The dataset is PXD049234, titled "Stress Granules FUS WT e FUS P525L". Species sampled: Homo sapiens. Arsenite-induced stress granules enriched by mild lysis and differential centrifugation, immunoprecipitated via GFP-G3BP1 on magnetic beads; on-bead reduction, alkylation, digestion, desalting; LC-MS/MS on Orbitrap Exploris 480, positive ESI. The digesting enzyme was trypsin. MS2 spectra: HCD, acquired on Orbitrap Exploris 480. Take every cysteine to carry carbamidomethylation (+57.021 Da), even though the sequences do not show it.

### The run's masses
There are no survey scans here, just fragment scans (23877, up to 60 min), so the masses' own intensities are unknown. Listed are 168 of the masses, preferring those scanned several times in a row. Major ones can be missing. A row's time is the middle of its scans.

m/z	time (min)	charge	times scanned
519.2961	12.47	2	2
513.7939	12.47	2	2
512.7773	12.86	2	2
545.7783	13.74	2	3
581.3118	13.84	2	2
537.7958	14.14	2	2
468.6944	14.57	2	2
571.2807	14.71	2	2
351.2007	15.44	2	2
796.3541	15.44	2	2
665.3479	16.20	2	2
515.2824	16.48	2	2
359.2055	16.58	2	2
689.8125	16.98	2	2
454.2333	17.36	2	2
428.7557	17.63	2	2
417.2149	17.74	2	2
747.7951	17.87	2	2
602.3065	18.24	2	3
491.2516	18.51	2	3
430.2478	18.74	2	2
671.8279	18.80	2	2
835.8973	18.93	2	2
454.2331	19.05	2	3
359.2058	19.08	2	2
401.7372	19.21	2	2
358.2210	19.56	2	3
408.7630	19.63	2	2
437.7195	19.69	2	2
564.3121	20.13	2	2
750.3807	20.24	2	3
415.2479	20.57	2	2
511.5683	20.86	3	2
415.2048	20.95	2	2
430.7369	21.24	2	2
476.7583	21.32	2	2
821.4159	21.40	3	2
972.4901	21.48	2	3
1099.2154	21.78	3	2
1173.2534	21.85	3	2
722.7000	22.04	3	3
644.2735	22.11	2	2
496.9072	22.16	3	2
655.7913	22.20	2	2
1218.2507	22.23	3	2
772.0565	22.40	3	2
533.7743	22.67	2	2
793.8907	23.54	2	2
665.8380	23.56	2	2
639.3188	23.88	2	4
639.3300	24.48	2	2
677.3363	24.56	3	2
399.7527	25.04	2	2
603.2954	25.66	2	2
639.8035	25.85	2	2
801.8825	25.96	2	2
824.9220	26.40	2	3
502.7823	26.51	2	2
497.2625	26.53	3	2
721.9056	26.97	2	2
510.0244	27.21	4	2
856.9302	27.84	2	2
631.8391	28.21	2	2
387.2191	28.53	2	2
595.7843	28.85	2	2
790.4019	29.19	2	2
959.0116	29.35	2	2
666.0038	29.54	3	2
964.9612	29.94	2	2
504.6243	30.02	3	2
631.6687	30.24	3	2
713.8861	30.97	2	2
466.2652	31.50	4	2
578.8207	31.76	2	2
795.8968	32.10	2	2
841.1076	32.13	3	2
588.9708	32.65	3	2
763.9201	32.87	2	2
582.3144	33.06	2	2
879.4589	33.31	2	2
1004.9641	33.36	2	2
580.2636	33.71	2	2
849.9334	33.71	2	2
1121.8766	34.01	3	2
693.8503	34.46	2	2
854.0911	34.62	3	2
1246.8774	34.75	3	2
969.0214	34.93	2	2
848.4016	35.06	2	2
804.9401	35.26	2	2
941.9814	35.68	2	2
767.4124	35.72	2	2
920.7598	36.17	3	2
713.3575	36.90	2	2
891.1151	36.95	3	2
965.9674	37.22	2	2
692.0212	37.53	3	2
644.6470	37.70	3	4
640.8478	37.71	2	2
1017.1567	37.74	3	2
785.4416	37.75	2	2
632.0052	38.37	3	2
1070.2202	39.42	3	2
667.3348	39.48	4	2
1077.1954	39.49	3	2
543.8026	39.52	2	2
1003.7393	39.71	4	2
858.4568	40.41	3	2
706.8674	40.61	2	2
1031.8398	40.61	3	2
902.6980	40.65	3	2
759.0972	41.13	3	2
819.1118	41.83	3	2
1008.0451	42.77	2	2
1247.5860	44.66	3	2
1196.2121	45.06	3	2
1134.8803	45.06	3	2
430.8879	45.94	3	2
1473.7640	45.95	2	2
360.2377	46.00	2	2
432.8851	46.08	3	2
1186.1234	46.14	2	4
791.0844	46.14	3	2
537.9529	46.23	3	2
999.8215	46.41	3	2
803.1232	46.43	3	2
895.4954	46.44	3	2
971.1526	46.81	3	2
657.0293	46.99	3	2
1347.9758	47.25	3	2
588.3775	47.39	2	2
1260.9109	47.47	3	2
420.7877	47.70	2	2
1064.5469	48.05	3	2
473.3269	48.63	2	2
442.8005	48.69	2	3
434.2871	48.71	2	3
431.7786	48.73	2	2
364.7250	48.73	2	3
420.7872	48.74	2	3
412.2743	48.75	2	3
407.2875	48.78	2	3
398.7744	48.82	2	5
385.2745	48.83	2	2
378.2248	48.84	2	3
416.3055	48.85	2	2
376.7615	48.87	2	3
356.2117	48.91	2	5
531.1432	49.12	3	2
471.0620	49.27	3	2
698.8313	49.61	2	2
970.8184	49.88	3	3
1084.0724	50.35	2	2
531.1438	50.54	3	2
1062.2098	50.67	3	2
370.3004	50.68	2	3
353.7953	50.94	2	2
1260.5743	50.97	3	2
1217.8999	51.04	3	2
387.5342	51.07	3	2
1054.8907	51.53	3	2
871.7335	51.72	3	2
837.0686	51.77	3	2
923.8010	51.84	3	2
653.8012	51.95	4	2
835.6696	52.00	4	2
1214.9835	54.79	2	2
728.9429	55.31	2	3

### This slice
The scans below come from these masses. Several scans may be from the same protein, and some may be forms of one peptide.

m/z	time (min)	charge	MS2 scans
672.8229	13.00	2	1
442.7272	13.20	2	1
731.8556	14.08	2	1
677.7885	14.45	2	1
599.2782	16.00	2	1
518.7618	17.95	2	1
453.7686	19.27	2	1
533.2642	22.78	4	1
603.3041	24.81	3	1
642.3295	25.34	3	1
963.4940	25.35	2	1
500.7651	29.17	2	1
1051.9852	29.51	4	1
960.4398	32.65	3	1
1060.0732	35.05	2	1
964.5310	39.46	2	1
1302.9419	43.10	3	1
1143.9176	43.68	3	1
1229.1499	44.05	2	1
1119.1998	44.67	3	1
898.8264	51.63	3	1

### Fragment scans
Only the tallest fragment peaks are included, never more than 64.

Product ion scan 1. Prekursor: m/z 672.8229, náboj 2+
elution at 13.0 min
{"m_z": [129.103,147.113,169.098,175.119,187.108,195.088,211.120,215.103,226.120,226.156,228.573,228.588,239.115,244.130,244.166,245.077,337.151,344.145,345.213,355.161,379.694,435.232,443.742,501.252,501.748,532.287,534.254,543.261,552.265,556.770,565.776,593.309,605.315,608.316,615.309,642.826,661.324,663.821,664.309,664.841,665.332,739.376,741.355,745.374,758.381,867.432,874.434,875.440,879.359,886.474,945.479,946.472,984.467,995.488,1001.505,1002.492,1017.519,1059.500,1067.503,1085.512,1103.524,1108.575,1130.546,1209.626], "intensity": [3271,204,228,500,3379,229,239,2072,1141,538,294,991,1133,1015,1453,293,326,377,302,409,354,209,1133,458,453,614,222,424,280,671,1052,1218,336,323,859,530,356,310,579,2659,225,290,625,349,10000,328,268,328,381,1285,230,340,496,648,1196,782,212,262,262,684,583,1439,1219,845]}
Annotated peaks:
y1 +R	175.119
y4 +QQT	532.287
y5 +E	661.324
y6 +P	758.381
y6^2	379.694
y7 +K	886.474
y7^2	443.742
y8 +D	1001.505
y8^2	501.252
y9 +E	1130.546
y9^2	565.776
y10^2 +V	615.309
b2 +DV	215.103
b3 +E	344.145
y6-NH3	741.355
y7-NH3^2	435.232
y8-NH3	984.467
y9-H2O^2	556.770
a2	187.108
parent-H2O^2	663.821
parent-NH3^2	664.309
internal-KP	226.156
internal-DK	244.130
internal-ED	245.077
internal-PEQ-H2O	337.151
internal-PEQ	355.161
Match: DVEDKPEQQTR
Posterior probability: 99%

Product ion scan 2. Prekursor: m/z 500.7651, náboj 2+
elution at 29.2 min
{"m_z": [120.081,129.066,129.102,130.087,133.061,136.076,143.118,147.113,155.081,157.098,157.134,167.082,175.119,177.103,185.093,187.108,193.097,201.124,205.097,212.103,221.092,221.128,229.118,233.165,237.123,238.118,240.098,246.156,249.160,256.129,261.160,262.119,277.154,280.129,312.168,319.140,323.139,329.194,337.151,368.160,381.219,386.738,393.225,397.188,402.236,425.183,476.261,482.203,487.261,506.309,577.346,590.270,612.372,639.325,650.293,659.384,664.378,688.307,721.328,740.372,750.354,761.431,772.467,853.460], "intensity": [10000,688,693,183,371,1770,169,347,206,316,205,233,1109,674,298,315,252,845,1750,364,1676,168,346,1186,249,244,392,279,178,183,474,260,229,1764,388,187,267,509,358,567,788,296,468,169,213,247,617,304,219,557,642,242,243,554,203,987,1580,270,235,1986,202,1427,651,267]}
Annotated peaks:
y1 +R	175.119
y2 +A	246.156
y3 +F	393.225
y4 +L	506.309
y5 +A	577.346
y6 +S	664.378
y7 +P	761.431
y7^2	381.219
b2 +(pyro)-QQ	240.098
b3 +P	337.151
b3-H2O	319.140
a2	212.103
internal-PS-CO	157.098
internal-PS-H2O	167.082
internal-PS	185.093
internal-LF-CO	233.165
internal-PSA-H2O	238.118
internal-PSA	256.129
internal-LF	261.160
imm. F	120.081
Match: (pyro)-QQPSALFAR
Posterior probability: 99%

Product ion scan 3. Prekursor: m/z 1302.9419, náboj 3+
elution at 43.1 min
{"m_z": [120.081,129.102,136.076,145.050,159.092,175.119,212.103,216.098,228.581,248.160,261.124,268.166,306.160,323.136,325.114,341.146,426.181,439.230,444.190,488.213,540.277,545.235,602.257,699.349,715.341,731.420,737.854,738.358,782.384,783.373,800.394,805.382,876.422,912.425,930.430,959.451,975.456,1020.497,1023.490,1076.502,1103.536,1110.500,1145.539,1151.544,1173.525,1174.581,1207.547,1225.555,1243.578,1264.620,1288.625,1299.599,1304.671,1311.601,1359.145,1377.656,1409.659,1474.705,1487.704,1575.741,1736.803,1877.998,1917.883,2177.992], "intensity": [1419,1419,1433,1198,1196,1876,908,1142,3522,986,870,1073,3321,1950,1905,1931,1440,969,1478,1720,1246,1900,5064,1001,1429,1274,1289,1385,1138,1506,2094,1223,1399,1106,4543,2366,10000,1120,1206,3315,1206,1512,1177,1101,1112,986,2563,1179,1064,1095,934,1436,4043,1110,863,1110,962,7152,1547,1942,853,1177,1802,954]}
Annotated peaks:
y1 +R	175.119
y2 +M	306.160
y9	975.456
y10 +T	1076.502
y11 +M	1207.547
y13 +GL	1377.656
y14 +P	1474.705
y14^2	737.854
y15 +T	1575.741
y19	1917.883
y19^2	959.451
y21 +PY	2177.992
y27^2	1359.145
b3 +(pyro)-QTQ	341.146
b4 +F	488.213
b5 +G	545.235
b6 +G	602.257
b7 +L	715.341
b9 +NT	930.430
b3-H2O	323.136
b9-H2O	912.425
b11-NH3	1173.525
internal-PGG	212.103
internal-NT	216.098
internal-PY	261.124
internal-PGL	268.166
internal-PGGLN	439.230
internal-PGGMT	444.190
internal-PGGLNT	540.277
imm. F	120.081
imm. Y	136.076
y14^2+i	738.358
Match: (pyro)-QTQFGGLNTPYPGGLNTPYPGGMTPGLMTPGTGELDMR
Posterior probability: 90%

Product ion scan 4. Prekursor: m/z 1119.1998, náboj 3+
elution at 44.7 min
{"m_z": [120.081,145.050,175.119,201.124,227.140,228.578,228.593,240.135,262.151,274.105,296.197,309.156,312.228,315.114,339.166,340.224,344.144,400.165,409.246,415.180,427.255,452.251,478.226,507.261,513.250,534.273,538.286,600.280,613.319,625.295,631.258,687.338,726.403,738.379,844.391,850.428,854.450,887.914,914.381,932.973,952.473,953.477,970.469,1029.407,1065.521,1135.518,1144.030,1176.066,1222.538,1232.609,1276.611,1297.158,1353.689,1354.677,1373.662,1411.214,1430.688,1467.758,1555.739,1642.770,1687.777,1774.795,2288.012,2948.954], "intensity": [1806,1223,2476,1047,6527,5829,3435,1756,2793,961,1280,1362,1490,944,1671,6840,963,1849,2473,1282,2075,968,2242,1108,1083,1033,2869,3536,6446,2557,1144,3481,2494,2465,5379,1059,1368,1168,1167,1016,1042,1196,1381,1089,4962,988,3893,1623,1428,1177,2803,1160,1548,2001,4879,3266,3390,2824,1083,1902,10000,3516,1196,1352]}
Annotated peaks:
y1 +R	175.119
y2 +S	262.151
y4 +SE	478.226
y5 +F	625.295
y6 +L	738.379
y9 +PTE	1065.521
y11 +PN	1276.611
y12 +P	1373.662
y12^2	687.338
y13 +G	1430.688
y15 +PC	1687.777
y15^2	844.391
y16 +S	1774.795
y16^2	887.914
y21^2	1144.030
b2 +(ac)-AL	227.140
b3 +L	340.224
b4 +S	427.255
b6 +EG	613.319
b7 +L	726.403
b9 +DE	970.469
y21-NH3^2	1135.518
b4-H2O	409.246
b5-H2O	538.286
a3	312.228
internal-LS	201.124
internal-PAA	240.135
internal-SEG	274.105
internal-PPN	309.156
internal-PCG	315.114
internal-DEV	344.144
internal-PAAC	400.165
internal-EGLD	415.180
internal-PAACL	513.250
internal-PAACLS	600.280
imm. F	120.081
Match: (ac)-ALLSEGLDEVPAACLSPCGPPNPTELFSESR
Posterior probability: 99%

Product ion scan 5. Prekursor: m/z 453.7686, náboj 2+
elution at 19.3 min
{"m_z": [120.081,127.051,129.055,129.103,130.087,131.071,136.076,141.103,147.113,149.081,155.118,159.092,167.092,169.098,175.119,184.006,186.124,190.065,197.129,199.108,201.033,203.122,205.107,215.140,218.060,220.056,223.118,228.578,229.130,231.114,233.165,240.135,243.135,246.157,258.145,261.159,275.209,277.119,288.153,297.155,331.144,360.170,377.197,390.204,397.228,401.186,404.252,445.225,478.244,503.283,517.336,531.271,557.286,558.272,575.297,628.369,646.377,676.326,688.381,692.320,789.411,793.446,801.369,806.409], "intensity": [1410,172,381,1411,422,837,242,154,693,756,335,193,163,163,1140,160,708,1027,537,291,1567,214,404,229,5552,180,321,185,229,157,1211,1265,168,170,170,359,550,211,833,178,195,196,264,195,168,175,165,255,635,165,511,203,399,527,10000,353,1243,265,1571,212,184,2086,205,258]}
Annotated peaks:
y1 +K	147.113
y2 +K	275.209
y3 +E	404.252
y4 +L	517.336
y5 +E	646.377
y6 +F	793.446
y6^2	397.228
b2 +IF	261.159
b3 +E	390.204
b4 +L	503.283
y1-H2O	129.103
y1-NH3	130.087
y5-H2O	628.369
a2	233.165
imm. F	120.081
Match: IFELEKK
Posterior probability: 99%
Further peaks fit a co-eluting peptide: GCIPTMAR [z=2] - y1 175.119, b2 218.060, y2 246.157, b3 331.144, y3 377.197, y4 478.244, y5 575.297, y6 688.381

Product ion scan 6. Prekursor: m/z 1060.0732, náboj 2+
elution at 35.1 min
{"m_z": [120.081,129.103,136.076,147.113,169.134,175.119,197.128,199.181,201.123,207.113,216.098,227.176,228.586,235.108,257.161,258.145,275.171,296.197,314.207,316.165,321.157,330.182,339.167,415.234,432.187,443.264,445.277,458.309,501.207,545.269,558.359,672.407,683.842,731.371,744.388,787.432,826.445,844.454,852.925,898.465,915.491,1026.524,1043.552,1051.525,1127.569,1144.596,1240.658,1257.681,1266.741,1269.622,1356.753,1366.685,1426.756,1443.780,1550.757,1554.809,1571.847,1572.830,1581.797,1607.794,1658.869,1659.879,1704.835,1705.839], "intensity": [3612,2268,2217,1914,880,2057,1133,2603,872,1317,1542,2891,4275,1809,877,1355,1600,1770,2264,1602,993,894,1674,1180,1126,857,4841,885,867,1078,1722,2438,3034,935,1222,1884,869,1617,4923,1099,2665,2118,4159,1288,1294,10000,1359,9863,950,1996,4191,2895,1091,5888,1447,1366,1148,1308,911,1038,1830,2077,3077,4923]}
Annotated peaks:
y1 +K	147.113
y2 +Q	275.171
y4 +GL	445.277
y5 +L	558.359
y6 +N	672.407
y7 +D	787.432
y8 +Q	915.491
y9 +Q	1043.552
y10 +T	1144.596
y11 +L	1257.681
y12 +V	1356.753
y13 +S	1443.780
y14 +Q	1571.847
y15 +S	1658.869
b2 +LL	227.176
b3 +S	314.207
y1-H2O	129.103
y2-H2O	257.161
y2-NH3	258.145
y8-NH3	898.465
y9-NH3	1026.524
y10-NH3	1127.569
y11-NH3	1240.658
y13-NH3	1426.756
y14-NH3	1554.809
b3-H2O	296.197
b4-H2O	443.264
b8-H2O	844.454
a2	199.181
internal-LS	201.123
internal-SF-CO	207.113
internal-SQ	216.098
internal-SF	235.108
imm. F	120.081
y15+i	1659.879
Match: LLSFSQSVLTQQDNLGLQK
Posterior probability: 99%

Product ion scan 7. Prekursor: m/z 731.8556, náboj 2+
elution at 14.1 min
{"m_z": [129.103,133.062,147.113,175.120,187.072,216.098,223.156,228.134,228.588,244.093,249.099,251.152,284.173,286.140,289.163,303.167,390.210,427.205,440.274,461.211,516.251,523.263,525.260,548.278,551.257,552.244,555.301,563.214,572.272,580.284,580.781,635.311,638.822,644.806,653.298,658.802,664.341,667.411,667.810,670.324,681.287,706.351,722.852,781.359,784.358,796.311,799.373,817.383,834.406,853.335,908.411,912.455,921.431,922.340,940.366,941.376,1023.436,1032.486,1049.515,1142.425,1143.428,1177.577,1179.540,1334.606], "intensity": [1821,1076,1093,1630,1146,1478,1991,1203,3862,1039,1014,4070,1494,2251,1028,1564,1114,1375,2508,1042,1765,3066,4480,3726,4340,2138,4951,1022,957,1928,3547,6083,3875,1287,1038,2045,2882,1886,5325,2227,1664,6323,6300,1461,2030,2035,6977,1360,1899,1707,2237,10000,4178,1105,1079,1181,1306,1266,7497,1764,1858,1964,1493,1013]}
Annotated peaks:
y1 +K	147.113
y2 +H	284.173
y3 +R	440.274
y4 +D	555.301
y5 +D	670.324
y6 +E	799.373
y7 +L	912.455
y8 +H	1049.515
y8^2	525.260
y9 +Q	1177.577
y10^2 +V	638.822
b2 +AD	187.072
b3 +V	286.140
b5 +QH	551.257
b6 +L	664.341
b8 +ED	908.411
b9 +D	1023.436
b10 +R	1179.540
b11^2 +H	658.802
y1-H2O	129.103
y5-NH3	653.298
y6-H2O	781.359
y8-NH3	1032.486
y8-H2O^2	516.251
y9-H2O^2	580.284
y9-NH3^2	580.781
a5	523.263
parent-H2O^2	722.852
internal-HL-CO	223.156
internal-VQ	228.134
internal-HL	251.152
Match: ADVQHLEDDRHK
Posterior probability: 99%

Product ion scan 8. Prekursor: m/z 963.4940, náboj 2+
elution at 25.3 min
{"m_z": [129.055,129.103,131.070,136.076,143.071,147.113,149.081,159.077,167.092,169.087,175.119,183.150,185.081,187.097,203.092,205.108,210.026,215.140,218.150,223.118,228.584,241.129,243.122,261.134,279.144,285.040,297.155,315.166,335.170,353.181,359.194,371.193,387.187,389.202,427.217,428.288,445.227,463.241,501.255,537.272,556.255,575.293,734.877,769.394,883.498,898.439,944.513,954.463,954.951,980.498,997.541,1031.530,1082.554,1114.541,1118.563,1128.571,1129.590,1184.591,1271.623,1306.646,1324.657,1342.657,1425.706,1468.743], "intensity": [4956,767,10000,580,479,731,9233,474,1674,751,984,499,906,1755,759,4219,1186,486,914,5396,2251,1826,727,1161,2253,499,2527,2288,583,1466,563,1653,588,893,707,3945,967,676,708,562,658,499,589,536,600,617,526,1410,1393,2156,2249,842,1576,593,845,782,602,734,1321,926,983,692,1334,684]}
Annotated peaks:
y1 +R	175.119
y6	769.394
y7 +E	898.439
y9 +AL	1082.554
y11 +NQ	1324.657
y12 +T	1425.706
b2 +AS	159.077
b4 +DI	387.187
y4-NH3	537.272
y11-H2O	1306.646
a4	359.194
parent-NH3^2	954.463
Match: ASDILTNQALESQEHLR selected as M+1
Posterior probability: 85%

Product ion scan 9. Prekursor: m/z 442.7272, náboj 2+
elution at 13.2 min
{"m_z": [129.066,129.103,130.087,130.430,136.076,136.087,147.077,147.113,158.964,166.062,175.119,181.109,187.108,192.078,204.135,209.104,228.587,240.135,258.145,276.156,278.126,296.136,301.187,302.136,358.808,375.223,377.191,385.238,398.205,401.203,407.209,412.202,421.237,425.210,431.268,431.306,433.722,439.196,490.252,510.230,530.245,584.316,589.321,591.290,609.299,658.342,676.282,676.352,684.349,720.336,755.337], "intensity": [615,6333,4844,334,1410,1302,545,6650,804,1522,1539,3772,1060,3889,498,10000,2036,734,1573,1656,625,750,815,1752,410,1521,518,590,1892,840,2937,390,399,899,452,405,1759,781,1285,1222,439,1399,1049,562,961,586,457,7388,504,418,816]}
Annotated peaks:
y1 +K	147.113
y2 +E	276.156
y3 +V	375.223
y4 +D	490.252
y5 +V	589.321
y6 +S	676.352
y7^2 +H	407.209
b2 +AH	209.104
b3 +S	296.136
b5 +VD	510.230
b6 +V	609.299
y1-H2O	129.103
y1-NH3	130.087
y2-H2O	258.145
y6-H2O	658.342
y7-H2O^2	398.205
b3-H2O	278.126
b4-H2O	377.191
b6-H2O	591.290
b7-H2O	720.336
a2	181.109
parent-H2O^2	433.722
internal-SV	187.108
internal-SVD	302.136
internal-SVDV	401.203
internal-HSVD	439.196
Match: AHSVDVEK
Posterior probability: 99%

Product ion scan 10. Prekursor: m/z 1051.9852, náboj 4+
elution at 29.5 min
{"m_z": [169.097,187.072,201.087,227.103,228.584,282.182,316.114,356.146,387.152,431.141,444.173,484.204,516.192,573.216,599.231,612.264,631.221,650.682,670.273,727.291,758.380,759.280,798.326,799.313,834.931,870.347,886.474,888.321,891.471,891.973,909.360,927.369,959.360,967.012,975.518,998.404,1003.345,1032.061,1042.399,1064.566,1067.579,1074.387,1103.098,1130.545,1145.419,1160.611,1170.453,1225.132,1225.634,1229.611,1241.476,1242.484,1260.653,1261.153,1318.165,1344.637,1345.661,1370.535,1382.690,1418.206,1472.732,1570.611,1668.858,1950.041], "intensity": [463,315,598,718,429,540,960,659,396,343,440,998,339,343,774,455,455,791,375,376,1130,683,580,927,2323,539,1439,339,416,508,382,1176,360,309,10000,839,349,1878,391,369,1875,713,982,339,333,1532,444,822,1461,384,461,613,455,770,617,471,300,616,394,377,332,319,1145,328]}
Compared with scan 1, this peptide measures about 2860.28 Da heavier. Shared peaks include that scan's y6, y7 and y9.
Annotated peaks:
y6	758.380
y7 +K	886.474
y9 +ED	1130.545
y10 +V	1229.611
y11 +D	1344.637
y12 +K	1472.732
y14 +PV	1668.858
y14^2	834.931
y15^2 +L	891.471
y17 +PA	1950.041
y17^2	975.518
y17^3	650.682
y18^2 +L	1032.061
y19^2 +A	1067.579
y20^2 +A	1103.098
y21^2 +D	1160.611
y22^2 +E	1225.132
y23^2 +A	1260.653
y24^2 +D	1318.165
y25^2 +E	1382.690
y26^2 +A	1418.206
b5	484.204
b6 +Q	612.264
b7 +D	727.291
b8 +A	798.326
b9 +E	927.369
b10 +A	998.404
b12 +GD	1170.453
b14 +AE	1370.535
b16 +AE	1570.611
y17-NH3^2	967.012
b9-H2O	909.360
internal-AP	169.097
internal-DA	187.072
internal-AE	201.087
internal-PE	227.103
internal-ALP	282.182
internal-DAE	316.114
internal-PEE	356.146
internal-EEQ	387.152
internal-DAED	431.141
internal-EQDA	444.173
internal-PEEQD	599.231
y15^2+i	891.973
y22^2+i	1225.634
y23^2+i	1261.153
Match: GAPEEQDAEAGDAEAEDAEDAALPALPVKDVEDKPEQQTR
Posterior probability: 99%

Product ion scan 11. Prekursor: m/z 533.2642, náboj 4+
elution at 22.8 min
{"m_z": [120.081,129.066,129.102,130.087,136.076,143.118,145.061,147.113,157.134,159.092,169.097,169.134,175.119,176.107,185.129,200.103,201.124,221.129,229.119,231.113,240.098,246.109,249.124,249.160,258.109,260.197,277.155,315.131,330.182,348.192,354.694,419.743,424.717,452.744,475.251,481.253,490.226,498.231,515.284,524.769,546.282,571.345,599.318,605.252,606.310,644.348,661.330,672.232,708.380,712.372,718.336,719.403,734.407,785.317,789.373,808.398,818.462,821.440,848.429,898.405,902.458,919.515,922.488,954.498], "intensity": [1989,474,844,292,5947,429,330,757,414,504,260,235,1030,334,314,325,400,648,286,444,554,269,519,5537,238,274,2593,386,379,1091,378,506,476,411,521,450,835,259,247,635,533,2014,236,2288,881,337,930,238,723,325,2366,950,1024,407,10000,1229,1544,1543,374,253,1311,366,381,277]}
Annotated peaks:
y1 +R	175.119
y6	712.372
y8 +EI	954.498
y9^2 +H	546.282
y11^2 +PV	644.348
Match: THNVCASAPVHEIHESALR selected as M+2
Posterior probability: 35%

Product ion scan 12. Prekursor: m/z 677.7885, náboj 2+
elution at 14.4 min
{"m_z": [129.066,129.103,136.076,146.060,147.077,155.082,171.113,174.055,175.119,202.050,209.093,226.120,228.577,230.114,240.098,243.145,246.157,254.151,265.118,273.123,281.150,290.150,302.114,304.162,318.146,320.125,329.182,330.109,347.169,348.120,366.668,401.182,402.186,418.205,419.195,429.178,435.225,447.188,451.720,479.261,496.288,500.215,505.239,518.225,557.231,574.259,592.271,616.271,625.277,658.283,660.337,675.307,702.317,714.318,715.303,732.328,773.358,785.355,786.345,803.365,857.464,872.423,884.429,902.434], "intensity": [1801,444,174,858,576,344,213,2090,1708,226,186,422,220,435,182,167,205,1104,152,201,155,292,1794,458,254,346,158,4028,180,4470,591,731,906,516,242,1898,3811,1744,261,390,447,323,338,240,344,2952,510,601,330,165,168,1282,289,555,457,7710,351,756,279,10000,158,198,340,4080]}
Annotated peaks: nothing assigned
Match: unidentified

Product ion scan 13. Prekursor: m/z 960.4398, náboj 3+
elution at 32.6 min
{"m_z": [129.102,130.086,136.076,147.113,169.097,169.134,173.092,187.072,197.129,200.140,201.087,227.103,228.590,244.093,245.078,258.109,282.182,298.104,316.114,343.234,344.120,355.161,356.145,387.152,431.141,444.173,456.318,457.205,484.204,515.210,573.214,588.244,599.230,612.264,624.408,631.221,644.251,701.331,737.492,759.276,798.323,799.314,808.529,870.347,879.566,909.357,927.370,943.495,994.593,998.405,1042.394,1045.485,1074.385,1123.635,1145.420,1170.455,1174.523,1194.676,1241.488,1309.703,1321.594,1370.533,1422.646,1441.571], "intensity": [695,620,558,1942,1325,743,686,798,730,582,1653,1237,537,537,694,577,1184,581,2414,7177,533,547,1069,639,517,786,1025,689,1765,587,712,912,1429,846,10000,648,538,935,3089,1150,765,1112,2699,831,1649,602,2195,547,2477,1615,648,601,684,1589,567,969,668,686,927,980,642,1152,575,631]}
Against scan 10, the neutral mass is about 1325.61 Da lighter. Shared peaks include that scan's b5, b6, b8, b9, b10, b12 and b14. Shifted by that mass: scan 10's y12 to 147.113 (y1 here), y14 to 343.234 (y3 here).
Annotated peaks:
y1 +K	147.113
y3 +PV	343.234
y4 +L	456.318
y6 +PA	624.408
y7 +L	737.492
y8 +A	808.529
y9 +A	879.566
y10 +D	994.593
y11 +E	1123.635
y12 +A	1194.676
y13 +D	1309.703
b4	355.161
b5 +E	484.204
b6 +Q	612.264
b8 +DA	798.323
b9 +E	927.370
b10 +A	998.405
b12 +GD	1170.455
b13 +A	1241.488
b14 +E	1370.533
b15 +A	1441.571
y1-H2O	129.102
y1-NH3	130.086
b9-H2O	909.357
internal-AP	169.097
internal-PV-CO	169.134
internal-AE-CO	173.092
internal-DA	187.072
internal-PV	197.129
internal-AE	201.087
internal-PE	227.103
internal-QD	244.093
internal-ED	245.078
internal-EQ	258.109
internal-ALP	282.182
internal-DAE-H2O	298.104
internal-DAE	316.114
internal-PEE	356.145
internal-EEQ	387.152
internal-DAED	431.141
internal-EQDA	444.173
internal-PEEQD	599.230
Match: GAPEEQDAEAGDAEAEDAEDAALPALPVK
Posterior probability: 99%

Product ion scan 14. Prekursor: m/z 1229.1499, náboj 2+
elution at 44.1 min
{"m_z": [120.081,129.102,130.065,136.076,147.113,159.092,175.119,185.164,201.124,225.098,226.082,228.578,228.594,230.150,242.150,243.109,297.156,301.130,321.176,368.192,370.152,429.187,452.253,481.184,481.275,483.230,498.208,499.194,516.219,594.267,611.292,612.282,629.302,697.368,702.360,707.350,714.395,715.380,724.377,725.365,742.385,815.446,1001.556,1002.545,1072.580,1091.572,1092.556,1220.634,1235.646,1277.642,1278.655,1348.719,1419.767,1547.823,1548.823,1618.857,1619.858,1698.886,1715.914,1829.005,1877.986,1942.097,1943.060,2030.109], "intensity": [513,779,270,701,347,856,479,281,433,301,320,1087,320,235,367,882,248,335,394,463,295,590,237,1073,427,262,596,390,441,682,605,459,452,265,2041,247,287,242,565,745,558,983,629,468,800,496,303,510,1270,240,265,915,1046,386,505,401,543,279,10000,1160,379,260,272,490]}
Annotated peaks:
y1 +R	175.119
y6	702.360
y7 +L	815.446
y9 +SV	1001.556
y10 +A	1072.580
y11 +Y	1235.646
y12 +I	1348.719
y13 +A	1419.767
y14 +Q	1547.823
y15 +A	1618.857
y16 +P	1715.914
y17 +L	1829.005
y18 +L	1942.097
b2 +QN	243.109
b3 +W	429.187
b4 +S	516.219
b5 +L	629.302
b6 +L	742.385
y16-NH3	1698.886
b2-H2O	225.098
b2-NH3	226.082
b4-H2O	498.208
b4-NH3	499.194
b5-H2O	611.292
b5-NH3	612.282
b6-H2O	724.377
b6-NH3	725.365
b10-H2O	1091.572
b10-NH3	1092.556
a6	714.395
parent-NH3^2	1220.634
internal-SL	201.124
internal-PAQ	297.156
internal-NW	301.130
internal-PAQA	368.192
internal-PAQAI	481.275
imm. Y	136.076
imm. W	159.092
y14+i	1548.823
y15+i	1619.858
Match: QNWSLLPAQAIYASVLPGELMR
Posterior probability: 99%

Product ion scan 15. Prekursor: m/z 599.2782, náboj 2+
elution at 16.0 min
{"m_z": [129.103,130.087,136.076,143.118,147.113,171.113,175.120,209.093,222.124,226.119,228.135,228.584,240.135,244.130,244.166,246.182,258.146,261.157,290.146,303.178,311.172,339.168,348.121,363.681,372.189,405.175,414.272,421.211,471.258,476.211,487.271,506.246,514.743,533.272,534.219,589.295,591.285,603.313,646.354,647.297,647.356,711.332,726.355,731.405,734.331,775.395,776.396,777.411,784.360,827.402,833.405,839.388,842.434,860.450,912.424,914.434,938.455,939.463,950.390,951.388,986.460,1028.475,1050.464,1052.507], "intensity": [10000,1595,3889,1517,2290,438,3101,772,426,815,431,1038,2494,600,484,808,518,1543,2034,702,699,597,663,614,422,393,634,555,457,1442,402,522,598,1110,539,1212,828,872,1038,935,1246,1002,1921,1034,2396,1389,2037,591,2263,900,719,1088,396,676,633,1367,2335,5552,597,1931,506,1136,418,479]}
Relative to scan 7, the neutral mass is about 265.15 Da lighter. Moved by the same mass: that scan's y3 to 175.120 (y1 here), y4 to 290.146 (y2 here), y5 to 405.175 (y3 here), y6 to 534.219 (y4 here), y7 to 647.297 (y5 here).
Annotated peaks:
y1 +R	175.120
y2 +D	290.146
y3 +D	405.175
y4 +E	534.219
y5 +L	647.297
y6 +H	784.360
y7 +Q	912.424
y8^2 +V	506.246
a3	258.146
Match: ADVQHLEDDR
Posterior probability: 90%

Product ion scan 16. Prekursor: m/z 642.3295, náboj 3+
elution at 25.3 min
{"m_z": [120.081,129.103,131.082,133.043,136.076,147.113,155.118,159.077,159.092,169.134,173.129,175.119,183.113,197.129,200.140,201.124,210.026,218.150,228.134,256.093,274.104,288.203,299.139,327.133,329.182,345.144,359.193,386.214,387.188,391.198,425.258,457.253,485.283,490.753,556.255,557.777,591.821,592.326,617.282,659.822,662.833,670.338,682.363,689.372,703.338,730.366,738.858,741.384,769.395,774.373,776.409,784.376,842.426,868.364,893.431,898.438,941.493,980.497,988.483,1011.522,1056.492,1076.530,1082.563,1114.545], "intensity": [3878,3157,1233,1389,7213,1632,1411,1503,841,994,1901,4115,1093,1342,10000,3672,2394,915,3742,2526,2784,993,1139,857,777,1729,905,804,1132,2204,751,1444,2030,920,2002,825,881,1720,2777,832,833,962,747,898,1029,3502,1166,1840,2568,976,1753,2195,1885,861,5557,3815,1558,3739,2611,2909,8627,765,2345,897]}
Annotated peaks:
y1 +R	175.119
y2 +L	288.203
y3 +H	425.258
y5 +QE	682.363
y6 +S	769.395
y7 +E	898.438
y8 +L	1011.522
y9 +A	1082.563
y11^2 +NQ	662.833
b2 +AS	159.077
b3 +D	274.104
b4 +I	387.188
b3-H2O	256.093
a2	131.082
a4	359.193
internal-LTN	329.182
Match: ASDILTNQALESQEHLR
Posterior probability: 99%

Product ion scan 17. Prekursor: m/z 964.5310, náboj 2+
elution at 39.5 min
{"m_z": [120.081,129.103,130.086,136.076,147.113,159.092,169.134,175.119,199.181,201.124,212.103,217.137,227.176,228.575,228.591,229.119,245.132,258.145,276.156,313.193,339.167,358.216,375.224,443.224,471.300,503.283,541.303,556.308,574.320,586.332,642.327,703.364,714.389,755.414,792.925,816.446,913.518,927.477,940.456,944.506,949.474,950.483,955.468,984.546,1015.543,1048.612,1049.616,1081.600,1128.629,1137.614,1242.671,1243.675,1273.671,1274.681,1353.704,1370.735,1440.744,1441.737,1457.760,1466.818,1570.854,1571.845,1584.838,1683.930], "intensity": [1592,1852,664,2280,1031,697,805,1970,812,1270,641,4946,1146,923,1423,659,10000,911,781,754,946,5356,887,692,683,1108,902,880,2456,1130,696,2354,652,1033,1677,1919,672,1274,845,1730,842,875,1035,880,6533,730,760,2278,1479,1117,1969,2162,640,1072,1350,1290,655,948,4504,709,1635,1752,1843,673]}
Annotated peaks:
y1 +K	147.113
y2 +E	276.156
y3 +V	375.224
y4 +Q	503.283
y5 +A	574.320
y6 +E	703.364
y7 +L	816.446
y8 +Q	944.506
y9 +A	1015.543
y10 +I	1128.629
y11 +N	1242.671
y12 +Q	1370.735
y13 +S	1457.760
y14 +L	1570.854
y15 +I	1683.930
b2 +ML	245.132
b3 +I	358.216
b4 +L	471.300
b8	913.518
b9 +A	984.546
y1-H2O	129.103
y1-NH3	130.086
y2-H2O	258.145
y5-H2O	556.308
y8-NH3	927.477
y12-NH3	1353.704
y13-NH3	1440.744
a2	217.137
internal-LI-CO	199.181
internal-LS	201.124
internal-LI	227.176
internal-VE	229.119
internal-LSQN	443.224
y11+i	1243.675
y13-NH3+i	1441.737
y14+i	1571.845
Match: MLILSQNIAQLEAQVEK
Posterior probability: 99%

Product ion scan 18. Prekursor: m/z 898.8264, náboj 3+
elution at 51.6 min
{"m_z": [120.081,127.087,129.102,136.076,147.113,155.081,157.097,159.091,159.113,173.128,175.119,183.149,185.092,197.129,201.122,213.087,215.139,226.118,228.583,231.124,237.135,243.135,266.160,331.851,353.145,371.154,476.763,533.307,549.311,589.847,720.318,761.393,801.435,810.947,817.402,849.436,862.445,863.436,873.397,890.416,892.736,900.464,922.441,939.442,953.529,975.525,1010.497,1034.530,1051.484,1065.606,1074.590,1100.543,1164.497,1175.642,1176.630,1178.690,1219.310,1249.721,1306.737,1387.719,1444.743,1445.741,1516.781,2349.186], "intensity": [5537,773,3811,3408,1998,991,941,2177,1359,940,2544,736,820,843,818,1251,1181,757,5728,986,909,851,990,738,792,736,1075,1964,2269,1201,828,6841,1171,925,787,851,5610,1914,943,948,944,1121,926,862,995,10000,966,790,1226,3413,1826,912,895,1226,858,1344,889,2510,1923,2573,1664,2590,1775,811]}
Annotated peaks: nothing assigned
Match: no reliable match
Several fragments fit a peptide of similar m/z: KHPLDTLFLLAGPDTVLTPDFLNR [z=3] - y1 175.119, b2 266.160, y4 549.311, y6 761.393, y7 862.445, y8 975.525, b9 1065.606, y9 1074.590, y10 1175.642, b10 1178.690, y12 1387.719, y13 1444.743

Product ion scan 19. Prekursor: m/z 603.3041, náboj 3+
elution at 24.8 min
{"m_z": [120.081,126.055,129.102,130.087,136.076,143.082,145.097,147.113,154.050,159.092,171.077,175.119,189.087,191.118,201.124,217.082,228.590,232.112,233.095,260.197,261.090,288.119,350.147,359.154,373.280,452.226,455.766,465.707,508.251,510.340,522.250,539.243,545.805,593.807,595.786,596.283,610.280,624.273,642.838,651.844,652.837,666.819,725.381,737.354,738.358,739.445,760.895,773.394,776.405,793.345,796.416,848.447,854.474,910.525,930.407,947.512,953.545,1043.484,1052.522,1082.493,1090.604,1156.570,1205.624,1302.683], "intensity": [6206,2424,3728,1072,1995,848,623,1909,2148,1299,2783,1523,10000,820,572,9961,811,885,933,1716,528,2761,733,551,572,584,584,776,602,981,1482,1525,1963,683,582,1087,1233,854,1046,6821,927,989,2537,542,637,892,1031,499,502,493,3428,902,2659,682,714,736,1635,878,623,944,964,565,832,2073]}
Annotated peaks:
y1 +K	147.113
y2 +I	260.197
y3 +L	373.280
y4 +H	510.340
y6 +TQ	739.445
y7 +D	854.474
y8 +V	953.545
y9 +H	1090.604
y9^2	545.805
y10 +D	1205.624
y11 +P	1302.683
y11^2	651.844
y12^2 +F	725.381
y13^2 +A	760.895
y14^2 +A	796.416
b2 +SE	217.082
b3 +A	288.119
b4 +A	359.154
y1-H2O	129.102
y1-NH3	130.087
y11-H2O^2	642.838
a2	189.087
internal-AA	143.082
internal-PDH	350.147
imm. F	120.081
Match: SEAAFPDHVDTQHLIK
Posterior probability: 99%

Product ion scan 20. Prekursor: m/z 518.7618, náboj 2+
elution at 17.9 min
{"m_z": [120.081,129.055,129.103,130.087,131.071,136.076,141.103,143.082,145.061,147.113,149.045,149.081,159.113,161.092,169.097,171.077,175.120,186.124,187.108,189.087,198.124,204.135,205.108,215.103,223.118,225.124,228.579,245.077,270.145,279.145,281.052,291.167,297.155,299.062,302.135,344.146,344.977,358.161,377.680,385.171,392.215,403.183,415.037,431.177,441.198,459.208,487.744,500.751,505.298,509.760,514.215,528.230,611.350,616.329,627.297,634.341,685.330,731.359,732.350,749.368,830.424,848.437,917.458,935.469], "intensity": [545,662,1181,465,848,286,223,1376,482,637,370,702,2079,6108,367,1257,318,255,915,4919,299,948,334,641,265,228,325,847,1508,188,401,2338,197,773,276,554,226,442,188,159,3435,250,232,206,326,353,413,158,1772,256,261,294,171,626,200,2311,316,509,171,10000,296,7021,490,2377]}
Annotated peaks:
y1 +K	147.113
y2 +G	204.135
y3 +S	291.167
y4 +T	392.215
y5 +I	505.298
y6 +E	634.341
y7 +D	749.368
y8 +V	848.437
y9 +S	935.469
b2 +TS	189.087
b4 +VD	403.183
y1-H2O	129.103
y1-NH3	130.087
y2-H2O	186.124
y2-NH3	187.108
y6-H2O	616.329
y7-H2O	731.359
y7-NH3	732.350
y8-H2O	830.424
y9-H2O	917.458
b2-H2O	171.077
b3-H2O	270.145
b4-H2O	385.171
b5-H2O	514.215
b6-H2O	627.297
a2	161.092
parent-H2O^2	509.760
internal-SG	145.061
internal-VD	215.103
internal-DE	245.077
internal-SVD	302.135
internal-VDE	344.146
internal-DEI	358.161
internal-SVDE	431.177
internal-DEIT	459.208
Match: TSVDEITSGK
Posterior probability: 99%

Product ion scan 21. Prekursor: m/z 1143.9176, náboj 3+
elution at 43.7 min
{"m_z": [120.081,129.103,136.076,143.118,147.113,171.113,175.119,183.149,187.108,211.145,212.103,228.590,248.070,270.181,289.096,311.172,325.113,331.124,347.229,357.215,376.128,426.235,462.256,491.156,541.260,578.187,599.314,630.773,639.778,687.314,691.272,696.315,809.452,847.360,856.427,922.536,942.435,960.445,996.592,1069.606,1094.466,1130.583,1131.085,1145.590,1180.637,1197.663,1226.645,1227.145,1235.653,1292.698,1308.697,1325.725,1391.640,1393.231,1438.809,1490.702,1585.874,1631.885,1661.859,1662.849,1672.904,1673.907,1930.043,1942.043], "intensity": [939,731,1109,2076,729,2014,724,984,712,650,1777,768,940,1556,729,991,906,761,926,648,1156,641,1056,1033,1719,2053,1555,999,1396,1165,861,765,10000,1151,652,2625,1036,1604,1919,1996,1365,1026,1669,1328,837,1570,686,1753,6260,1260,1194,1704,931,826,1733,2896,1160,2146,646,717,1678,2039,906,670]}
Annotated peaks:
y1 +K	147.113
y3 +SL	347.229
y4 +D	462.256
y5 +H	599.314
y7 +PL	809.452
y8 +L	922.536
y9 +F	1069.606
y10 +Q	1197.663
y11 +Q	1325.725
y12 +L	1438.809
y13 +F	1585.874
y14 +S	1672.904
y17 +GSL	1930.043
y20^2 +SQD	1130.583
y22^2 +PI	1235.653
y25^2 +SDI	1393.231
b2 +GL	171.113
b3 +V	270.181
b4 +S	357.215
b8	847.360
b9 +I	960.445
y1-H2O	129.103
y10-NH3	1180.637
y11-NH3	1308.697
y22-H2O^2	1226.645
y22-NH3^2	1227.145
b9-H2O	942.435
a2	143.118
internal-IP-CO	183.149
internal-VS	187.108
internal-IP	211.145
internal-SC	248.070
internal-CQ	289.096
internal-QSD	331.124
internal-SCQ	376.128
internal-PISQ	426.235
internal-CQSD	491.156
internal-PISQD	541.260
imm. F	120.081
y20^2+i	1131.085
y14+i	1673.907
Match: GLVSCQSDIPISQDGSLSFLQQFLPLHDSLK
Posterior probability: 99%

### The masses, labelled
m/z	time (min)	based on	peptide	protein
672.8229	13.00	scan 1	DVEDKPEQQTR	CCSAP
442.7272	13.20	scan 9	AHSVDVEK	CCSAP
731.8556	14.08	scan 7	ADVQHLEDDRHK	CEP55
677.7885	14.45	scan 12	unknown	-
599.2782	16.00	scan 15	ADVQHLEDDR	CEP55
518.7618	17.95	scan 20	TSVDEITSGK	CEP55
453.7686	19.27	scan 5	IFELEKK	CEP55
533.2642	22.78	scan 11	THNVCASAPVHEIHESALR selected as M+2 (only a guess)	CCSAP, if the peptide is right
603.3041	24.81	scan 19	SEAAFPDHVDTQHLIK	TTC8
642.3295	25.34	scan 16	ASDILTNQALESQEHLR	CEP295
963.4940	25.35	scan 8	ASDILTNQALESQEHLR selected as M+1	CEP295
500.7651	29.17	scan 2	(pyro)-QQPSALFAR	CCSAP
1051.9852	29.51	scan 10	GAPEEQDAEAGDAEAEDAEDAALPALPVKDVEDKPEQQTR	CCSAP
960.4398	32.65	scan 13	GAPEEQDAEAGDAEAEDAEDAALPALPVK	CCSAP
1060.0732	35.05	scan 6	LLSFSQSVLTQQDNLGLQK	CEP295
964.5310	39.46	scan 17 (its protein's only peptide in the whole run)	MLILSQNIAQLEAQVEK	SDCCAG8 (rests on one peptide)
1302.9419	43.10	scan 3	(pyro)-QTQFGGLNTPYPGGLNTPYPGGMTPGLMTPGTGELDMR	PRPF6
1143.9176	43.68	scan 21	GLVSCQSDIPISQDGSLSFLQQFLPLHDSLK	CEP295
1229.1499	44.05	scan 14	QNWSLLPAQAIYASVLPGELMR	RFC1
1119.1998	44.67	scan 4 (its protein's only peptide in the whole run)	(ac)-ALLSEGLDEVPAACLSPCGPPNPTELFSESR	FAM83D (rests on one peptide)
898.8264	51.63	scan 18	unknown	-

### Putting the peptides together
- Scans 1, 2, 9, 10 and 13: 5 peptides of Centriole, cilia and spindle-associated protein (CCSAP, Q6IQ19). These scans cover residues 99-138, 153-161 and 238-245 of its 270 residues. Scan 11 may belong here too.
- Scans 5, 7, 15 and 20: 4 peptides of Centrosomal protein of 55 kDa (CEP55, Q53EZ4). These scans cover residues 39-48, 202-208 and 289-300 of its 464 residues.
- Scans 6, 8, 16 and 21: 3 peptides of Centrosomal protein of 295 kDa (CEP295, Q9C0D2). These scans cover residues 695-711, 1028-1058 and 1694-1712 of its 2601 residues.